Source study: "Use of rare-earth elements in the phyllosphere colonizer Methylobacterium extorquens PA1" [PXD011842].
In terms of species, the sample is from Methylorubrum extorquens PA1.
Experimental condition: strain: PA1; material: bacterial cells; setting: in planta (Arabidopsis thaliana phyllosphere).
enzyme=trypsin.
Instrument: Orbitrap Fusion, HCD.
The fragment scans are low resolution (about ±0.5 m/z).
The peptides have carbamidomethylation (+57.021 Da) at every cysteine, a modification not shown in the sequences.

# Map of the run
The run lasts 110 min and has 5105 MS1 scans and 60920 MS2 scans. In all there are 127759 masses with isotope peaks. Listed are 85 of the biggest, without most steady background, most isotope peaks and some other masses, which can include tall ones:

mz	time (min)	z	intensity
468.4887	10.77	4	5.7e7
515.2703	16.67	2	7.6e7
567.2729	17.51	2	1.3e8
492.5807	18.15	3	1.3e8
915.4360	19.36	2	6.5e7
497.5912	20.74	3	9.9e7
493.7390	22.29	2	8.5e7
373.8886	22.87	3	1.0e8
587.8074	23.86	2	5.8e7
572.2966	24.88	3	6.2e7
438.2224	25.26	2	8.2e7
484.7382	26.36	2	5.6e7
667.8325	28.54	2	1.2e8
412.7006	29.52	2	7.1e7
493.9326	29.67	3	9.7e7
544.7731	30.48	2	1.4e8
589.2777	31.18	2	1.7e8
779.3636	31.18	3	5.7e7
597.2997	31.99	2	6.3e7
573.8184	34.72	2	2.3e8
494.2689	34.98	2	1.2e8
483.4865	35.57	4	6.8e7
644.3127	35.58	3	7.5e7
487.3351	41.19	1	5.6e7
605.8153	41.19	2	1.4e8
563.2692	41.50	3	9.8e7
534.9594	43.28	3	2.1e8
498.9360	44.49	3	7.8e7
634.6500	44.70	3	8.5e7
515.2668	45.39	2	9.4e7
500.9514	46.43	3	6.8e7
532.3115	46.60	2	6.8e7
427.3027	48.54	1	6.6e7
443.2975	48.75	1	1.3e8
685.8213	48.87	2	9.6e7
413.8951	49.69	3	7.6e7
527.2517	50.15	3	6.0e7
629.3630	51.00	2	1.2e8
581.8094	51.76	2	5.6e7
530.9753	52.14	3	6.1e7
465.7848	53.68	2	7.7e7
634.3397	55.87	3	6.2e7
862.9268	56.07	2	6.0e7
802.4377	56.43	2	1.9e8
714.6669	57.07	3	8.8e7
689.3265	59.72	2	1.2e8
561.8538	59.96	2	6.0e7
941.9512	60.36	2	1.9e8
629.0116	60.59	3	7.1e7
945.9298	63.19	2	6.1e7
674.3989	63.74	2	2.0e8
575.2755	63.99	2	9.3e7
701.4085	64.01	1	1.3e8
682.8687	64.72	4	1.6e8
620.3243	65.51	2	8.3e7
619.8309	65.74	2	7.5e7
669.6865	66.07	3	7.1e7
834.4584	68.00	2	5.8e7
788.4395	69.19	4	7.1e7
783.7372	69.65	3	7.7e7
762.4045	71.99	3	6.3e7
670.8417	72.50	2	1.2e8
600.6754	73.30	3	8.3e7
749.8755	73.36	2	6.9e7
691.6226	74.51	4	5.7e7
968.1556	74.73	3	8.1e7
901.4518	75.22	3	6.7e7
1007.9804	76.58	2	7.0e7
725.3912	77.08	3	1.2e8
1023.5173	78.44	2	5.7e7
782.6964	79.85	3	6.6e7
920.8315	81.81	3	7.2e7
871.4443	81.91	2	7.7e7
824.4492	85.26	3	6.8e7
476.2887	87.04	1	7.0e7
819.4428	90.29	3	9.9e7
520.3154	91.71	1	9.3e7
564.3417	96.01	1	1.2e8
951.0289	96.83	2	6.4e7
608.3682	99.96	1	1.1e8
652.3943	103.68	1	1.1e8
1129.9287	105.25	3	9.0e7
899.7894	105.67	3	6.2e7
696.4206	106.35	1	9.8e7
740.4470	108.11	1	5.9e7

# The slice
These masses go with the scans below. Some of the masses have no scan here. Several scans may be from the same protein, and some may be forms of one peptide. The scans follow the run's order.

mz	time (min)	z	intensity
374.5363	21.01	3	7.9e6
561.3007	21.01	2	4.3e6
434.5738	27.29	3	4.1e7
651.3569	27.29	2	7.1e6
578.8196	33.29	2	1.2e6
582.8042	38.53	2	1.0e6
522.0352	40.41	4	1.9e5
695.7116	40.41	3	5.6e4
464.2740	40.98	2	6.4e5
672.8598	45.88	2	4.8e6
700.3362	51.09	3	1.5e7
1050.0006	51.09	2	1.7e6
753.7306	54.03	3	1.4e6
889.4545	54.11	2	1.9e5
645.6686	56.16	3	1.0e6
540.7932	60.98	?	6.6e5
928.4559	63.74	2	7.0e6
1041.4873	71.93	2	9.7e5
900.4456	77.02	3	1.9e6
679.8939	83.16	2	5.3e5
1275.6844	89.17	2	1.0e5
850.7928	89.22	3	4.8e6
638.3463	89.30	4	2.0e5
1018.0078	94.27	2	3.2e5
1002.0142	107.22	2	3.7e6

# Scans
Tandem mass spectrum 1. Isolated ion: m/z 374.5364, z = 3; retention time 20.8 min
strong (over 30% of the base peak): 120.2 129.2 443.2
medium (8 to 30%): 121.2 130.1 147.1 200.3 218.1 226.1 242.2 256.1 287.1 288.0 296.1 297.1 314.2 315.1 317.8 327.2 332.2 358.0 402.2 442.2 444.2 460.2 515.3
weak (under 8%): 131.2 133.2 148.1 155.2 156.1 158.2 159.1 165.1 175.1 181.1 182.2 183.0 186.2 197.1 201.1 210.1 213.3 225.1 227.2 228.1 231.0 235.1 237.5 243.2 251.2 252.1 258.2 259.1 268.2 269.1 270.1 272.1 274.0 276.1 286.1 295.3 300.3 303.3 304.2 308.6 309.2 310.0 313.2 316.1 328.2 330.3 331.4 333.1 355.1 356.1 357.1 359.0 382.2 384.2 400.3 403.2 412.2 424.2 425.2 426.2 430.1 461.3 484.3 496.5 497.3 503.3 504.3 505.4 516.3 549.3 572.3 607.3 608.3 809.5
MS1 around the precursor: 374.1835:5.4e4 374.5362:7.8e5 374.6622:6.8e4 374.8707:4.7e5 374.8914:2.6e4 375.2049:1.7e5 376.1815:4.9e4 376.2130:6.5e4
Marked peaks: 120.2 is imm(F); 129.2 is y1-H2O; 147.1 is y1; 218.1 is y2; 242.2 is b2; 313.2 is b3; 314.2 is y3-H2O; 315.1 is y3-NH3; 332.2 is y3; 400.3 is b4; 442.2 is y4-H2O; 443.2 is y4-NH3; 444.2 is y4-NH3 isotope; 460.2 is y4; 461.3 is y4 isotope; 515.3 is b5; 516.3 is b5 isotope; 607.3 is y5; 608.3 is y5 isotope
Rank 1: LKASDFQNAK
Conf.: 0.99
Not ruled out: none in contention
Source protein: PepSY domain-containing protein (KEC54_22350, A0AAX3WCC1, Methylorubrum extorquens)

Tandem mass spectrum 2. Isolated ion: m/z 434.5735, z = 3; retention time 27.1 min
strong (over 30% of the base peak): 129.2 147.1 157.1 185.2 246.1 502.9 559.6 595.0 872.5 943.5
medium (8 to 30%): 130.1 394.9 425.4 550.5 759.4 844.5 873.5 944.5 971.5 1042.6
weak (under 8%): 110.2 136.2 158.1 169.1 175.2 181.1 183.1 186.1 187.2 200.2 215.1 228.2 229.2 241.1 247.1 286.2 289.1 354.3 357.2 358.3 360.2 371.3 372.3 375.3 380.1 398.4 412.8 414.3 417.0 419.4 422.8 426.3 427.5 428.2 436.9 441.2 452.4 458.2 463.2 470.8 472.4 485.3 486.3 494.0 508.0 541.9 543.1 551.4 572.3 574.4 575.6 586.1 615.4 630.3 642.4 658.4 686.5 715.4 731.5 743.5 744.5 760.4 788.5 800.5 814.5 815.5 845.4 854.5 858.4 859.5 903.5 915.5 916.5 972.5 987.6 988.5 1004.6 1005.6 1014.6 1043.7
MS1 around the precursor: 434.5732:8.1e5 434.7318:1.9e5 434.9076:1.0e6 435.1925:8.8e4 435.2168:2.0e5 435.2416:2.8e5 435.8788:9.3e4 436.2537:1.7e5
Marked peaks: 129.2 is y1-H2O; 147.1 is y1; 157.1 is a2; 185.2 is b2; 228.2 is y2-H2O; 246.1 is y2; 357.2 is y3-H2O; 375.3 is y3; 394.9 is y6++; 485.3 is y4-H2O; 502.9 is y8++; 550.5 is y9-H2O++; 559.6 is y9++; 595.0 is y10++; 788.5 is y6; 903.5 is y7; 1004.6 is y8; 1005.6 is y8 isotope
Rank 1: LALTDREQEVK
Conf.: 0.99
Not ruled out: none in contention
Source protein: PepSY domain-containing protein (KEC54_22350, A0AAX3WCC1, Methylorubrum extorquens)

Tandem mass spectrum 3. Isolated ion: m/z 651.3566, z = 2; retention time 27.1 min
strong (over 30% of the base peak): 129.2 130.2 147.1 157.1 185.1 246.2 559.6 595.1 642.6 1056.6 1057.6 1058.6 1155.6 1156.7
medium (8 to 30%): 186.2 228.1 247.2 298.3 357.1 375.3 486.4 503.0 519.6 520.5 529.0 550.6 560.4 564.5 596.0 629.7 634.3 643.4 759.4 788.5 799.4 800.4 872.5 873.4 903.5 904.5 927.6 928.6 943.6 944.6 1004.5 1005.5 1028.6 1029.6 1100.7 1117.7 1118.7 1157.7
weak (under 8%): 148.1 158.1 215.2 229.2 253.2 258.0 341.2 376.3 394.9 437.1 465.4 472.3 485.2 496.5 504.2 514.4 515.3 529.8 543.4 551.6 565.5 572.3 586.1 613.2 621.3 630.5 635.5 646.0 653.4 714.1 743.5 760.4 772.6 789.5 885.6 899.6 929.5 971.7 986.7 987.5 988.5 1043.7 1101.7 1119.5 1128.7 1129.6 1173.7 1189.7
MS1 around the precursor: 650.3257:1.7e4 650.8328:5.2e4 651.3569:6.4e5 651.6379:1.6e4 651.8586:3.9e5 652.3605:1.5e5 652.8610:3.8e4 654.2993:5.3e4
Same neutral mass as scan 2, at another charge and at about the same time. Shared peaks include scan 2's y3, y6, y6++, y7, y8, y8++, y9++ and y10++.
Marked peaks: 129.2 is y1-H2O; 130.2 is y1-NH3; 147.1 is y1; 157.1 is a2; 185.1 is b2; 228.1 is y2-H2O; 246.2 is y2; 298.3 is b3; 375.3 is y3; 394.9 is y6++; 486.4 is a5 or y4-NH3; 503.0 is y8++; 514.4 is b5; 529.0 is b9++; 559.6 is y9++; 595.1 is y10++; 642.6 is precursor-H2O++; 653.4 is b6-NH3; 788.5 is y6; 789.5 is y6 isotope; 799.4 is b7; 885.6 is y7-H2O; 903.5 is y7; 927.6 is b8; 987.5 is y8-NH3; 988.5 is y8-NH3 isotope; 1004.5 is y8; 1005.5 is y8 isotope; 1028.6 is a9; 1056.6 is b9; 1117.7 is y9; 1155.6 is b10
Rank 1: LALTDREQEVK
Conf.: 0.99
Not ruled out: none in contention
Source protein: PepSY domain-containing protein (KEC54_22350, A0AAX3WCC1, Methylorubrum extorquens)

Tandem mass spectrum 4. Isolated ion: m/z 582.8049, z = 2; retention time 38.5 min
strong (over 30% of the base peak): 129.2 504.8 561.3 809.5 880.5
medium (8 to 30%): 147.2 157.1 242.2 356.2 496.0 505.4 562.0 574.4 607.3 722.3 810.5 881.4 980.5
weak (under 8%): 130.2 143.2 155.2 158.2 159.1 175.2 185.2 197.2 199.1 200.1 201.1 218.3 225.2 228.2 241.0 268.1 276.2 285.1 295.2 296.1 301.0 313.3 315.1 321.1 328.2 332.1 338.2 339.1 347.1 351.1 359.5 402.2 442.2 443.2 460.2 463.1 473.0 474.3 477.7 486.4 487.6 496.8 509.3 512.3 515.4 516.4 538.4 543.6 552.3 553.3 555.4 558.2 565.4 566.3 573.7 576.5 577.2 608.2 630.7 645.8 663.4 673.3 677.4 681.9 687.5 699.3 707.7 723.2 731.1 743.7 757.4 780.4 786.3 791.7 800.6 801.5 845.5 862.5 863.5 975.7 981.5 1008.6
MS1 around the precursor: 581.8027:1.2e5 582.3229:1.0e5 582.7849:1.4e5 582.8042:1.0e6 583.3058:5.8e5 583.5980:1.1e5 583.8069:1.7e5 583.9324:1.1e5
Compared with scan 1, this peptide measures about 43.01 Da heavier. Recurring here: that scan's y1, y3, y4 and y5. Moved by the same mass: scan 1's b2 to 285.1, b3 to 356.2.
Marked peaks: 129.2 is a1; 147.2 is y1; 157.1 is b1; 200.1 is y2-H2O; 268.1 is b2-NH3; 285.1 is b2; 328.2 is a3; 332.1 is y3; 338.2 is b3-H2O; 356.2 is b3; 442.2 is y4-H2O; 460.2 is y4; 496.0 is y9-H2O++; 504.8 is y9++; 607.3 is y5; 608.2 is y5 isotope; 722.3 is y6; 723.2 is y6 isotope; 809.5 is y7; 810.5 is y7 isotope; 862.5 is y8-H2O; 880.5 is y8; 881.4 is y8 isotope
Rank 1: (carb)-LKASDFQNAK
Conf.: 0.85
Not ruled out: none in contention
Source protein: PepSY domain-containing protein (KEC54_22350, A0AAX3WCC1, Methylorubrum extorquens)

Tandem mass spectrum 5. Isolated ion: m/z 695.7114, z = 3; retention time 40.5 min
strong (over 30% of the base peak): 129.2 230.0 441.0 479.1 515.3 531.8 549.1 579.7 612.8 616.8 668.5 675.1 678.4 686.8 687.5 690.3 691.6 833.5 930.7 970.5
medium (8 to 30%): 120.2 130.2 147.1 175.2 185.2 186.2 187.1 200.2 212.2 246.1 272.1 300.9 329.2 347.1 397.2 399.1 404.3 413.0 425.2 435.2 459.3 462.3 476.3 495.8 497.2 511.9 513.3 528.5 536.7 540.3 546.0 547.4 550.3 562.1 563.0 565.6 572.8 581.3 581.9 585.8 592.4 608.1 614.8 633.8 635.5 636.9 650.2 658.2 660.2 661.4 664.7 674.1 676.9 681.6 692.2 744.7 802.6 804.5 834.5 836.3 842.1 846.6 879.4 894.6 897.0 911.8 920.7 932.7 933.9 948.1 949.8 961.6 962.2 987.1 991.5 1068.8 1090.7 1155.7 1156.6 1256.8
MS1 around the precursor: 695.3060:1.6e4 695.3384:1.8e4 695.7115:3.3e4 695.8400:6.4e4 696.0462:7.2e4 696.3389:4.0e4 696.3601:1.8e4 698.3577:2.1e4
Compared with scan 2, this peptide measures about 783.41 Da heavier. Shared peaks include scan 2's b2, y1 and y2. Moved by the same mass, divided by the ion's charge: that scan's y8++ to 894.6 (y16++ here).
Marked peaks: 129.2 is y1-H2O; 147.1 is y1; 185.2 is b2; 246.1 is y2; 329.2 is y3-H2O; 347.1 is y3; 399.1 is b4; 404.3 is y4; 515.3 is y10++; 579.7 is y11++; 692.2 is b12++; 802.6 is y8; 894.6 is y16++; 920.7 is b17++; 930.7 is y9; 970.5 is b18++; 1155.7 is b10; 1156.6 is b10 isotope
Rank 1: LALTDREQEVKVSPDGTVK
Conf.: 0.99
Not ruled out: none in contention
Source protein: PepSY domain-containing protein (KEC54_22350, A0AAX3WCC1, Methylorubrum extorquens)

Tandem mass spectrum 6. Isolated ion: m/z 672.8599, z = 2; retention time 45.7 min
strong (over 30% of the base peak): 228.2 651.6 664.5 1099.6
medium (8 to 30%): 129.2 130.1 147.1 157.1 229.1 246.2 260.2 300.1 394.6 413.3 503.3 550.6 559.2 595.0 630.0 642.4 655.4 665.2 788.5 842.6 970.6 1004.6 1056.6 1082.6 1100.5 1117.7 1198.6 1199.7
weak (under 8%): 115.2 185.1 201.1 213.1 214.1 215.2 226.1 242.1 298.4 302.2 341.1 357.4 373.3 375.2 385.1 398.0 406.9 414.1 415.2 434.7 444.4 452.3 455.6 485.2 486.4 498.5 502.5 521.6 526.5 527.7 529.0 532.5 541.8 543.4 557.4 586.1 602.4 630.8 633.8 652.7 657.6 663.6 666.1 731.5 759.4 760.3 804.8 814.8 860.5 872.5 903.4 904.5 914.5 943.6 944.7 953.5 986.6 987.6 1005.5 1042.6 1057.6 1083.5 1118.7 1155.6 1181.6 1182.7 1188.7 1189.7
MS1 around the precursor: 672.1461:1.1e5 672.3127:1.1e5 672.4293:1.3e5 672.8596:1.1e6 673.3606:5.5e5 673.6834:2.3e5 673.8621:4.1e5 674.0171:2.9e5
Against scan 2, the neutral mass is about 43.01 Da heavier. Shared peaks include that scan's y1, y2, y3, y6, y7, y8 and y10++. Shifted by that mass: that scan's b2 to 228.2.
Marked peaks: 129.2 is a1 or y1-H2O; 147.1 is y1; 157.1 is b1; 228.2 is b2; 246.2 is y2; 375.2 is y3; 452.3 is y7++; 503.3 is y4; 557.4 is b5; 595.0 is y10++; 788.5 is y6; 842.6 is b7; 903.4 is y7; 904.5 is y7 isotope; 953.5 is b8-NH3; 970.6 is b8; 986.6 is y8-H2O; 1004.6 is y8; 1005.5 is y8 isotope; 1082.6 is b9-NH3; 1083.5 is b9-NH3 isotope; 1099.6 is b9; 1100.5 is b9 isotope; 1117.7 is y9; 1118.7 is y9 isotope; 1181.6 is b10-NH3; 1182.7 is b10-NH3 isotope; 1188.7 is y10; 1189.7 is y10 isotope; 1198.6 is b10; 1199.7 is b10 isotope
Rank 1: (carb)-LALTDREQEVK
Conf.: 0.85
Not ruled out: none in contention
Source protein: PepSY domain-containing protein (KEC54_22350, A0AAX3WCC1, Methylorubrum extorquens)

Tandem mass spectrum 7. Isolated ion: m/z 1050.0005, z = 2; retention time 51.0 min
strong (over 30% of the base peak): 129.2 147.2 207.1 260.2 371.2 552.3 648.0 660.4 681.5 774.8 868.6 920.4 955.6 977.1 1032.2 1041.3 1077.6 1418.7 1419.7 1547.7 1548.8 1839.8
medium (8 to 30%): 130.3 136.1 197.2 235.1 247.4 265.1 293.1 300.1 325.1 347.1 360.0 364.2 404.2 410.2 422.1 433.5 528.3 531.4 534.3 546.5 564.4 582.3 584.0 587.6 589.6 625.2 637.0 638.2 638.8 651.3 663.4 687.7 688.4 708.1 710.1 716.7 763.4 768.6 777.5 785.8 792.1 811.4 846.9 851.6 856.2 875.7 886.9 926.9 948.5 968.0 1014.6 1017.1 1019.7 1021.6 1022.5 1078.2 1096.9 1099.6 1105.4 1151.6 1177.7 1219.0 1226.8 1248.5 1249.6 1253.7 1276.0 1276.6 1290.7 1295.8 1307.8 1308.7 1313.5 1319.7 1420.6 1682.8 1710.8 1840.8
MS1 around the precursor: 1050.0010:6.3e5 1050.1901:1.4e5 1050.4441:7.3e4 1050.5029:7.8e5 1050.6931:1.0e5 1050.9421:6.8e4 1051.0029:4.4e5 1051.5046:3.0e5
Marked peaks: 129.2 is y1-H2O; 136.1 is imm(Y); 147.2 is y1; 207.1 is a2; 235.1 is b2; 260.2 is y2; 364.2 is b3; 371.2 is y3-H2O; 534.3 is y4-H2O; 552.3 is y4; 660.4 is b12++; 663.4 is b6; 681.5 is y5; 710.1 is b13++ or y12-H2O++; 763.4 is y6-NH3; 768.6 is y13++; 851.6 is y7; 868.6 is y15++; 948.5 is b8; 977.1 is b17++; 1014.6 is y17++; 1022.5 is y9; 1041.3 is precursor-H2O++; 1077.6 is b9; 1151.6 is y10; 1248.5 is b11; 1249.6 is b11 isotope; 1307.8 is y11; 1308.7 is y11 isotope; 1319.7 is b12; 1418.7 is b13; 1419.7 is b13 isotope; 1547.7 is b14; 1548.8 is b14 isotope; 1682.8 is a15; 1710.8 is b15; 1839.8 is b16; 1840.8 is b16 isotope
Rank 1: AYEAEVEREGNAVEYEIK
Conf.: 0.99
Not ruled out: none in contention
Source protein: PepSY domain-containing protein (KEC54_22350, A0AAX3WCC1, Methylorubrum extorquens)

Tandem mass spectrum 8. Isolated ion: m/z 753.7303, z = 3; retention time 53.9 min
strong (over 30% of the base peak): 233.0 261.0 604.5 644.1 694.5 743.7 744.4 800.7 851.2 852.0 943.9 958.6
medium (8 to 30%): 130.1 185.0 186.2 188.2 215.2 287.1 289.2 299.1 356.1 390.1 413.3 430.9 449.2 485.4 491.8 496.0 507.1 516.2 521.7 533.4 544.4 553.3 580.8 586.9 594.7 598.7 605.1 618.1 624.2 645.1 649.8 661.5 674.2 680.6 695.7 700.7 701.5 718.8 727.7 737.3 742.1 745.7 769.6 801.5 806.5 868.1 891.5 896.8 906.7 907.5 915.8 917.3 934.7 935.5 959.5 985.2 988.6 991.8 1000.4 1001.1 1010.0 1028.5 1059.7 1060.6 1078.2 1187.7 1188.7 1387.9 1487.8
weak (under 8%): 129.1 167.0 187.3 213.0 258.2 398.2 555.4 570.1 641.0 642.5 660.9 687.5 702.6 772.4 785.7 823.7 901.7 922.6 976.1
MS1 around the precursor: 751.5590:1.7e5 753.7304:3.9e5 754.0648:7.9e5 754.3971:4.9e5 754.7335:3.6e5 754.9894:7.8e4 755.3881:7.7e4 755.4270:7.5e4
Marked peaks: 233.0 is a2; 261.0 is b2; 289.2 is y2; 356.1 is b3-H2O; 430.9 is b4; 516.2 is y4; 594.7 is y11++; 642.5 is b12-H2O++; 644.1 is y12++; 694.5 is y13++; 701.5 is y6; 702.6 is y6 isotope; 743.7 is y14++; 772.4 is y7; 800.7 is y15++; 851.2 is y16++; 943.9 is y18++; 958.6 is y9; 959.5 is y9 isotope; 1000.4 is y19++; 1187.7 is y11; 1188.7 is y11 isotope; 1487.8 is b14
Rank 1: EMLGQTLVTVQTGEAGKQVNR
Conf.: 0.99
Not ruled out: none in contention
Source protein: Succinate--CoA ligase [ADP-forming] subunit beta (sucC, A0A1S1P7B2, Methylorubrum extorquens)

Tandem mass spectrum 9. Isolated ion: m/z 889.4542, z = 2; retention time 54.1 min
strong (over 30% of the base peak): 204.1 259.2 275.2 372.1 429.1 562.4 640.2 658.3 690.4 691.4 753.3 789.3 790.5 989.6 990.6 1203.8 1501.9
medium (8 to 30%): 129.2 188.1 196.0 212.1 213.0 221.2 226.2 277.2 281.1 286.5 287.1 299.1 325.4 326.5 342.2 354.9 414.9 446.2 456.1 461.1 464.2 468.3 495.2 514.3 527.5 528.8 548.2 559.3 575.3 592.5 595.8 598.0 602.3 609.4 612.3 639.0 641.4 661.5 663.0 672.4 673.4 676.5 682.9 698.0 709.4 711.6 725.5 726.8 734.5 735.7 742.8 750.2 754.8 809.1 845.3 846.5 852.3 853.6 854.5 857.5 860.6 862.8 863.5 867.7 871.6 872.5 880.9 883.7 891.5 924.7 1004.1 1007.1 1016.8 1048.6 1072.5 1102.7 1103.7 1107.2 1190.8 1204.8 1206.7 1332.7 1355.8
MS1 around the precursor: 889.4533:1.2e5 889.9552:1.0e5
Marked peaks: 129.2 is y1-H2O; 204.1 is y2; 259.2 is b2-H2O; 275.2 is y3; 277.2 is b2; 372.1 is b3-H2O; 429.1 is b4-H2O; 461.1 is y5; 562.4 is y6; 575.3 is b5; 658.3 is b6-H2O; 672.4 is y7-H2O; 673.4 is y7-NH3; 690.4 is y7; 789.3 is y8 or b7; 872.5 is y9-H2O; 989.6 is y10; 990.6 is y10 isotope; 1102.7 is y11; 1203.8 is y12; 1204.8 is y12 isotope; 1501.9 is y15
Rank 1: EM(ox)LGQTLVTVQTGEAGK
Conf.: 0.99
Not ruled out: none in contention
Source protein: Succinate--CoA ligase [ADP-forming] subunit beta (sucC, A0A1S1P7B2, Methylorubrum extorquens)

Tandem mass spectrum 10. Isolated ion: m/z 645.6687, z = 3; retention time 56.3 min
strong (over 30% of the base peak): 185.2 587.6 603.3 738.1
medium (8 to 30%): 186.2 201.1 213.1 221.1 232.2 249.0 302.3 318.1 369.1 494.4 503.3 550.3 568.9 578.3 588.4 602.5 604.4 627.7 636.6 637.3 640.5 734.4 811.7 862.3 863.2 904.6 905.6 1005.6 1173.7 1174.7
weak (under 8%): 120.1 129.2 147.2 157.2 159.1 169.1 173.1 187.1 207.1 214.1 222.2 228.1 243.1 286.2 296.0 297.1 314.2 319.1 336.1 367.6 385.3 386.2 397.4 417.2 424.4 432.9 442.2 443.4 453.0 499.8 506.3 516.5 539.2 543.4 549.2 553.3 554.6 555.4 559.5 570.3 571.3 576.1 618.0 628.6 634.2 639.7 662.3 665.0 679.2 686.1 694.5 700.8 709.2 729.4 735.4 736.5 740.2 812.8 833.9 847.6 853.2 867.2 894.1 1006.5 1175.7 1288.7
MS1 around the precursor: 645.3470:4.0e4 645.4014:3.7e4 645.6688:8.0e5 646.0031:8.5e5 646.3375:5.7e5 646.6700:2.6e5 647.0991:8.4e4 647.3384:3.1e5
Marked peaks: 120.1 is imm(F); 157.2 is y1-H2O; 185.2 is a2; 213.1 is b2; 232.2 is y2; 286.2 is a3; 302.3 is y5++; 314.2 is b3; 369.1 is y3; 494.4 is y9-H2O++; 503.3 is y9++; 506.3 is y4; 568.9 is b16+++; 578.3 is y11-H2O++; 587.6 is y11++; 603.3 is y5; 604.4 is y5 isotope; 694.5 is y13++; 734.4 is y6; 735.4 is y6 isotope; 738.1 is y14++; 811.7 is y15++; 862.3 is y16++; 904.6 is y8; 905.6 is y8 isotope; 1005.6 is y9; 1006.5 is y9 isotope; 1173.7 is y11; 1174.7 is y11 isotope; 1288.7 is y12
Rank 1: IVTFSVDPATGIMPHHGR
Conf.: 0.99
Not ruled out: none in contention
Source protein: Succinate--CoA ligase [ADP-forming] subunit beta (sucC, A0A1S1P7B2, Methylorubrum extorquens)

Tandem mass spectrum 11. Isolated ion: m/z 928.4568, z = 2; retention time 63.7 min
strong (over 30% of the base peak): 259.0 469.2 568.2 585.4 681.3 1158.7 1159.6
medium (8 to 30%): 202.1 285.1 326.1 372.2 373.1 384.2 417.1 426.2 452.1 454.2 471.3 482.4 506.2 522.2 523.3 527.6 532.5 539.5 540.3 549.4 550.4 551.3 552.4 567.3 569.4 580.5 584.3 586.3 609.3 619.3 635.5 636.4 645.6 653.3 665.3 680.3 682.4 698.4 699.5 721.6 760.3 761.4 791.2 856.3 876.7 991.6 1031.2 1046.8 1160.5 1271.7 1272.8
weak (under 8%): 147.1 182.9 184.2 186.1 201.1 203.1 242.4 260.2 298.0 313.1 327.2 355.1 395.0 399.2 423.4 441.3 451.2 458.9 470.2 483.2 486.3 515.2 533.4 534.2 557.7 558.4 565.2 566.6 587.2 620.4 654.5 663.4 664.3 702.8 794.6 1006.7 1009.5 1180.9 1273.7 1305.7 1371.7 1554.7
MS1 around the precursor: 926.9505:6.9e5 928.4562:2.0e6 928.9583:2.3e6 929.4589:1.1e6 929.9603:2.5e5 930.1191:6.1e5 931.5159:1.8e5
Marked peaks: 147.1 is y1; 184.2 is b2-H2O; 202.1 is b2; 259.0 is b3; 355.1 is b4-NH3; 372.2 is b4; 469.2 is b5-NH3; 470.2 is b5-NH3 isotope; 486.3 is b5; 532.5 is y5; 533.4 is y5 isotope; 567.3 is b6-H2O; 568.2 is b6-NH3; 569.4 is b6-NH3 isotope; 585.4 is b6; 586.3 is b6 isotope; 636.4 is y12++; 680.3 is b7-H2O; 681.3 is b7-NH3; 682.4 is b7-NH3 isotope; 698.4 is b7; 699.5 is b7 isotope; 1158.7 is y11; 1271.7 is y12; 1272.8 is y12 isotope
Rank 1: NSGLNVIPADDLDDAAQK
Conf.: 0.99
Not ruled out: none in contention
Source protein: Succinate--CoA ligase [ADP-forming] subunit beta (sucC, A0A1S1P7B2, Methylorubrum extorquens)

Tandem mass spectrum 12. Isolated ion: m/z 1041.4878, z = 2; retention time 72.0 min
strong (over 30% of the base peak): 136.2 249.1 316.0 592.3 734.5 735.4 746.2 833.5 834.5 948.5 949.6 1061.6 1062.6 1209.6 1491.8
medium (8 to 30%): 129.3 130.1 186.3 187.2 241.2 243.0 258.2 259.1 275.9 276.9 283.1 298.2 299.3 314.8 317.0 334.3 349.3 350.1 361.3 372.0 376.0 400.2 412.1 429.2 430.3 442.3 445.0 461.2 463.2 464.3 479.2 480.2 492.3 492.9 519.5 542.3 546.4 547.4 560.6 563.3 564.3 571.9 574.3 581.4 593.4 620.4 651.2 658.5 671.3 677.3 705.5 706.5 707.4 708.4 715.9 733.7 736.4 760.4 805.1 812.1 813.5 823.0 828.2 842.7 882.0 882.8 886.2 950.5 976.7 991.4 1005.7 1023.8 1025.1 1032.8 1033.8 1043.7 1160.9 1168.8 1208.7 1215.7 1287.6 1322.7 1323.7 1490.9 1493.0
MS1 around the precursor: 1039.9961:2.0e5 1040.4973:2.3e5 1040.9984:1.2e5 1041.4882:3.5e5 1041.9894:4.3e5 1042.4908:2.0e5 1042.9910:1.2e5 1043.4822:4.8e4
Marked peaks: 130.1 is y1-NH3; 136.2 is imm(Y); 249.1 is a2; 258.2 is y2-H2O; 334.3 is b3; 463.2 is b4; 464.3 is b4 isotope; 492.3 is y4; 563.3 is y5; 564.3 is a5; 574.3 is b5-H2O; 592.3 is b5; 593.4 is b5 isotope; 620.4 is y6; 671.3 is b6-H2O; 677.3 is y7; 734.5 is y8; 735.4 is y8 isotope; 746.2 is y15++; 760.4 is b7; 833.5 is y9; 948.5 is y10; 949.6 is y10 isotope; 1032.8 is precursor-H2O++; 1061.6 is y11; 1062.6 is y11 isotope; 1208.7 is y12; 1322.7 is y13; 1323.7 is y13 isotope
Rank 1: LYGEEPANFLDVGGGASEEK
Conf.: 0.99
Not ruled out: none in contention
Source protein: Succinate--CoA ligase [ADP-forming] subunit beta (sucC, A0A1S1P7B2, Methylorubrum extorquens)

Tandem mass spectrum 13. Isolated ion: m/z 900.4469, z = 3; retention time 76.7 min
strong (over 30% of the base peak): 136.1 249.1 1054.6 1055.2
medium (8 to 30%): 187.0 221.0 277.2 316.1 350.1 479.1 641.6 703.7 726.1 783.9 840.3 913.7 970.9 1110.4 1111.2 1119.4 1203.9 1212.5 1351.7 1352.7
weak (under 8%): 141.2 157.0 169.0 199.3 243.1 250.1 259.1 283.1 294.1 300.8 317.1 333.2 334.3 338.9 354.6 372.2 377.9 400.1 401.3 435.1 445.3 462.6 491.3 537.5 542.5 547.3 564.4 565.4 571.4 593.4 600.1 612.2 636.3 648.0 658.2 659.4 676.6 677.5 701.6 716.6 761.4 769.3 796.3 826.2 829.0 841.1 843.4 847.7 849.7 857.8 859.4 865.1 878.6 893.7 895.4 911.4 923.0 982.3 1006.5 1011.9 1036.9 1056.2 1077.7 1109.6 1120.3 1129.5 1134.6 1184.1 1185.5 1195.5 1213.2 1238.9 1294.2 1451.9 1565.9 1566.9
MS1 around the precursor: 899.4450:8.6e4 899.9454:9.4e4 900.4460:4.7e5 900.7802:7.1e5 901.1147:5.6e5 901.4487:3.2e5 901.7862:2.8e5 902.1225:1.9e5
Against scan 12, this peptide measures about 617.36 Da heavier. Shared peaks include that scan's b3. Shifted by that mass, divided by the ion's charge: that scan's y4 to 1109.6 (y10 here), y8 to 1351.7 (y14 here), y10 to 1565.9 (y16 here), y15++ to 1054.6 (y21++ here).
Marked peaks: 136.1 is imm(Y); 249.1 is a2; 277.2 is b2; 294.1 is y2; 316.1 is b3-H2O; 334.3 is b3; 636.3 is y6; 641.6 is y19-H2O+++; 648.0 is y13++; 703.7 is b13++ or y21+++; 726.1 is y15++; 840.3 is y17++; 913.7 is y18++; 970.9 is y19++; 1054.6 is y21++; 1109.6 is y10; 1110.4 is y22-H2O++ or y22-NH3++; 1119.4 is y22++; 1134.6 is b10; 1203.9 is b24++; 1212.5 is y24++; 1351.7 is y14; 1352.7 is y14 isotope; 1565.9 is y16; 1566.9 is y16 isotope
Rank 1: LYGEEPANFLDVGGGASEEKVTAAFK
Conf.: 0.99
Not ruled out: none in contention
Source protein: Succinate--CoA ligase [ADP-forming] subunit beta (sucC, A0A1S1P7B2, Methylorubrum extorquens)

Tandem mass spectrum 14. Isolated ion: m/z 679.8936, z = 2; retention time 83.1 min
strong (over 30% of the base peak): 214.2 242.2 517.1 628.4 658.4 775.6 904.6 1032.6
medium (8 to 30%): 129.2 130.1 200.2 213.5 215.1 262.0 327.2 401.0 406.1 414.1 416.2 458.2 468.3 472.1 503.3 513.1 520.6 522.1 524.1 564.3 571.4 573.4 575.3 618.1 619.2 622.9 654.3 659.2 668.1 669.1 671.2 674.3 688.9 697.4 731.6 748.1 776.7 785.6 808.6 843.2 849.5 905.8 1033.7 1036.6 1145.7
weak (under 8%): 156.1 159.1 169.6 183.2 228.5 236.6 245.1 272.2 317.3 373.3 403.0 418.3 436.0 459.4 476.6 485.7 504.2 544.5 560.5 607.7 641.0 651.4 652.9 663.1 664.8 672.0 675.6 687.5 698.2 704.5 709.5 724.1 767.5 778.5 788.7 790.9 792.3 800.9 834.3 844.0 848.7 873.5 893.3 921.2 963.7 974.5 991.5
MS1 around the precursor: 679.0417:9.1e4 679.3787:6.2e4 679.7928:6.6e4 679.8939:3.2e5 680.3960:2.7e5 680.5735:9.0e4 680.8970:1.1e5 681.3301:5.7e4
Marked peaks: 214.2 is b2; 245.1 is y2-NH3; 327.2 is b3; 458.2 is y4; 459.4 is y4 isotope; 517.1 is y9++; 571.4 is y5; 573.4 is y10++; 622.9 is y11++; 628.4 is y6; 671.2 is precursor-H2O++; 775.6 is y7; 776.7 is y7 isotope; 904.6 is y8; 905.8 is y8 isotope; 1032.6 is y9; 1033.7 is y9 isotope; 1145.7 is y10
Rank 1: (carb)-AVLKEFGLPVSR
Conf.: 0.85
Not ruled out: none in contention
Source protein: Succinate--CoA ligase [ADP-forming] subunit beta (sucC, A0A1S1P7B2, Methylorubrum extorquens)

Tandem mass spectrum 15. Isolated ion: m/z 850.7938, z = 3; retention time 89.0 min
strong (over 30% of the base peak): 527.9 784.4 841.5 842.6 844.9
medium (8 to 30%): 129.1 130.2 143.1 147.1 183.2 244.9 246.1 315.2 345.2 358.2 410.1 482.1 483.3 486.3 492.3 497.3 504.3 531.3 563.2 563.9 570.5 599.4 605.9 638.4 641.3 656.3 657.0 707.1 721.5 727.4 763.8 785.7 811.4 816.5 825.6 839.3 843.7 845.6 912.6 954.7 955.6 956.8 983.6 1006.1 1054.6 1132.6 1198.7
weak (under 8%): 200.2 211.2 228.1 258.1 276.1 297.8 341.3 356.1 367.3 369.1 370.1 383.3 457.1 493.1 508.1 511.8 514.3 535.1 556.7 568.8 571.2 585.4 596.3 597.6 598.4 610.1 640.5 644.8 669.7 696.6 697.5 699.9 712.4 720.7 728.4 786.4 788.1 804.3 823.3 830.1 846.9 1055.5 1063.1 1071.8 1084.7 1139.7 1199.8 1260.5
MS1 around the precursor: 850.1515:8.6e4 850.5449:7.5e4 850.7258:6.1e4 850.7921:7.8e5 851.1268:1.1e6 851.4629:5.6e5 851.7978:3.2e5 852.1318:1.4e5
Marked peaks: 129.1 is a2 or y1-H2O; 147.1 is y1; 228.1 is y2-H2O; 246.1 is y2; 345.2 is y3; 367.3 is b4; 531.3 is y4; 570.5 is b11++; 605.9 is b12++; 641.3 is b13++; 721.5 is b7-H2O; 727.4 is y6; 728.4 is y6 isotope; 784.4 is y7; 841.5 is y8; 842.6 is y8 isotope; 844.9 is precursor-H2O+++; 912.6 is b19++; 1198.7 is y11; 1199.8 is y11 isotope
Rank 1: GVPIFKPEEAAAAADELGGPVWVVK
Conf.: 0.99
Not ruled out: none in contention
Source protein: Succinate--CoA ligase [ADP-forming] subunit beta (sucC, A0A1S1P7B2, Methylorubrum extorquens)

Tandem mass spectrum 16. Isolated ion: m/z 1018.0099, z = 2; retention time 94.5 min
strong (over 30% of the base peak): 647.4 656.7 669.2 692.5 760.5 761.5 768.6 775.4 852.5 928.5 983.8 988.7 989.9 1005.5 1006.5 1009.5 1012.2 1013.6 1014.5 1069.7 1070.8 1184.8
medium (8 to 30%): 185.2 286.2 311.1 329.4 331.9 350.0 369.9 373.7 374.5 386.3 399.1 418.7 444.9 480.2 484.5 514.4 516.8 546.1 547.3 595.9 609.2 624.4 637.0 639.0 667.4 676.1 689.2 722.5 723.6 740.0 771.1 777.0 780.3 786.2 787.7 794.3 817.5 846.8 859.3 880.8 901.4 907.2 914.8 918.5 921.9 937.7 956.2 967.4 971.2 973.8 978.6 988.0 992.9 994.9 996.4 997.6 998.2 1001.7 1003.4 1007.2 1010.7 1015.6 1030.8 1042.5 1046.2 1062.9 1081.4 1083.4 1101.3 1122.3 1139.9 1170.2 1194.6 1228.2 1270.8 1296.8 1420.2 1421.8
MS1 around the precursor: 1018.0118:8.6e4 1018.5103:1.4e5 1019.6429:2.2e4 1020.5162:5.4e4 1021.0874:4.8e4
Marked peaks: 374.5 is y4; 647.4 is y7; 760.5 is y8; 852.5 is b7; 1069.7 is y11; 1296.8 is y13
Rank 1: DM(ox)SM(ox)LEINPLVLTGDGGLK
Conf.: 0.90
Not ruled out: none in contention
Source protein: Succinate--CoA ligase [ADP-forming] subunit beta (sucC, A0A1S1P7B2, Methylorubrum extorquens)

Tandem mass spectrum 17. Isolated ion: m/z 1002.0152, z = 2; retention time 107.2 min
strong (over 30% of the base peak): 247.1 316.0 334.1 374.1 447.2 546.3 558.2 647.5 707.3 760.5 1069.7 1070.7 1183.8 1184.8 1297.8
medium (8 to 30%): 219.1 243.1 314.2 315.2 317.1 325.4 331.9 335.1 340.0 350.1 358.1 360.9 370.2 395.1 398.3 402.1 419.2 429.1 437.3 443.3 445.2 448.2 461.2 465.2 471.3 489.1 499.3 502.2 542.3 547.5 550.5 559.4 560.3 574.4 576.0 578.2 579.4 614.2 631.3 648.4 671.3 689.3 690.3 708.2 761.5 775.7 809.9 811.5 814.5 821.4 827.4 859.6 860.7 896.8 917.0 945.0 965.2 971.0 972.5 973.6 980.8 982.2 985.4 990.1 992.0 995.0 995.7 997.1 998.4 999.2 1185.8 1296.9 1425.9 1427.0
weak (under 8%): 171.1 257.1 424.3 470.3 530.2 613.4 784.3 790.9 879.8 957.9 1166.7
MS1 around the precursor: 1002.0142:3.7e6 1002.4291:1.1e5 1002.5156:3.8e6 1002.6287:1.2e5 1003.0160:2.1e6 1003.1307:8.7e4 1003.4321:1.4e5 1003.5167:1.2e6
Against scan 16, this peptide measures about 31.99 Da lighter. The peaks in common include that scan's y4, y7, y8, y11 and y13.
Marked peaks: 219.1 is a2; 247.1 is b2; 316.0 is b3-H2O; 334.1 is b3; 374.1 is y4; 437.3 is a4; 447.2 is b4-H2O; 448.2 is b4-H2O isotope; 465.2 is b4; 471.3 is y5-H2O; 546.3 is y6; 547.5 is y6 isotope; 578.2 is b5; 579.4 is b5 isotope; 647.5 is y7; 648.4 is y7 isotope; 689.3 is b6-H2O; 690.3 is b6-H2O isotope; 707.3 is b6; 708.2 is b6 isotope; 760.5 is y8; 761.5 is y8 isotope; 859.6 is y9; 972.5 is y10; 1069.7 is y11; 1070.7 is y11 isotope; 1166.7 is y12-NH3; 1183.8 is y12; 1296.9 is y13; 1425.9 is y14; 1427.0 is y14 isotope
Rank 1: DMSMLEINPLVLTGDGGLK
Conf.: 0.99
Not ruled out: none in contention
Source protein: Succinate--CoA ligase [ADP-forming] subunit beta (sucC, A0A1S1P7B2, Methylorubrum extorquens)

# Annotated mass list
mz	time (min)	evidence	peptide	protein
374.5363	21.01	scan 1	LKASDFQNAK	PepSY domain-containing protein (A0AAX3WCC1)
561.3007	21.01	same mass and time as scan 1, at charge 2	LKASDFQNAK	PepSY domain-containing protein (A0AAX3WCC1)
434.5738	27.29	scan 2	LALTDREQEVK	PepSY domain-containing protein (A0AAX3WCC1)
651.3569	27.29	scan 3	LALTDREQEVK	PepSY domain-containing protein (A0AAX3WCC1)
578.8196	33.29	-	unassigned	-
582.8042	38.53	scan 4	(carb)-LKASDFQNAK	PepSY domain-containing protein (A0AAX3WCC1)
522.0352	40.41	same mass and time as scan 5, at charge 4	LALTDREQEVKVSPDGTVK	PepSY domain-containing protein (A0AAX3WCC1)
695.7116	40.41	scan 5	LALTDREQEVKVSPDGTVK	PepSY domain-containing protein (A0AAX3WCC1)
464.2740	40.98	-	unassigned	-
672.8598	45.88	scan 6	(carb)-LALTDREQEVK	PepSY domain-containing protein (A0AAX3WCC1)
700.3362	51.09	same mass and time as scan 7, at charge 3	AYEAEVEREGNAVEYEIK	PepSY domain-containing protein (A0AAX3WCC1)
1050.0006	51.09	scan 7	AYEAEVEREGNAVEYEIK	PepSY domain-containing protein (A0AAX3WCC1)
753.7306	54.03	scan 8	EMLGQTLVTVQTGEAGKQVNR	sucC
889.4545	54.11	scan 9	EM(ox)LGQTLVTVQTGEAGK	sucC
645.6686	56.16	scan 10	IVTFSVDPATGIMPHHGR	sucC
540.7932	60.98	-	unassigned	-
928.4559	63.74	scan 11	NSGLNVIPADDLDDAAQK	sucC
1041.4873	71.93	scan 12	LYGEEPANFLDVGGGASEEK	sucC
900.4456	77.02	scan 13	LYGEEPANFLDVGGGASEEKVTAAFK	sucC
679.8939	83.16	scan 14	(carb)-AVLKEFGLPVSR	sucC
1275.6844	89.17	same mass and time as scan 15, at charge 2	GVPIFKPEEAAAAADELGGPVWVVK	sucC
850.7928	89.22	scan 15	GVPIFKPEEAAAAADELGGPVWVVK	sucC
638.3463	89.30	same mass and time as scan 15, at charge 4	GVPIFKPEEAAAAADELGGPVWVVK	sucC
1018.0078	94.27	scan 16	DM(ox)SM(ox)LEINPLVLTGDGGLK	sucC
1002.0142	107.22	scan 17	DMSMLEINPLVLTGDGGLK	sucC

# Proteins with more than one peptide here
- Scans 1, 2, 3, 4, 5, 6 and 7: 4 peptides of PepSY domain-containing protein (KEC54_22350, A0AAX3WCC1, Methylorubrum extorquens). These scans cover residues 139-148 and 167-203 of its 205 residues.
- Scans 8, 9, 10, 11, 12, 13, 14, 15, 16 and 17: 9 peptides of Succinate--CoA ligase [ADP-forming] subunit beta (sucC, A0A1S1P7B2, Methylorubrum extorquens). These scans cover residues 10-46, 85-105, 154-171, 202-220, 288-313 and 373-390 of its 398 residues.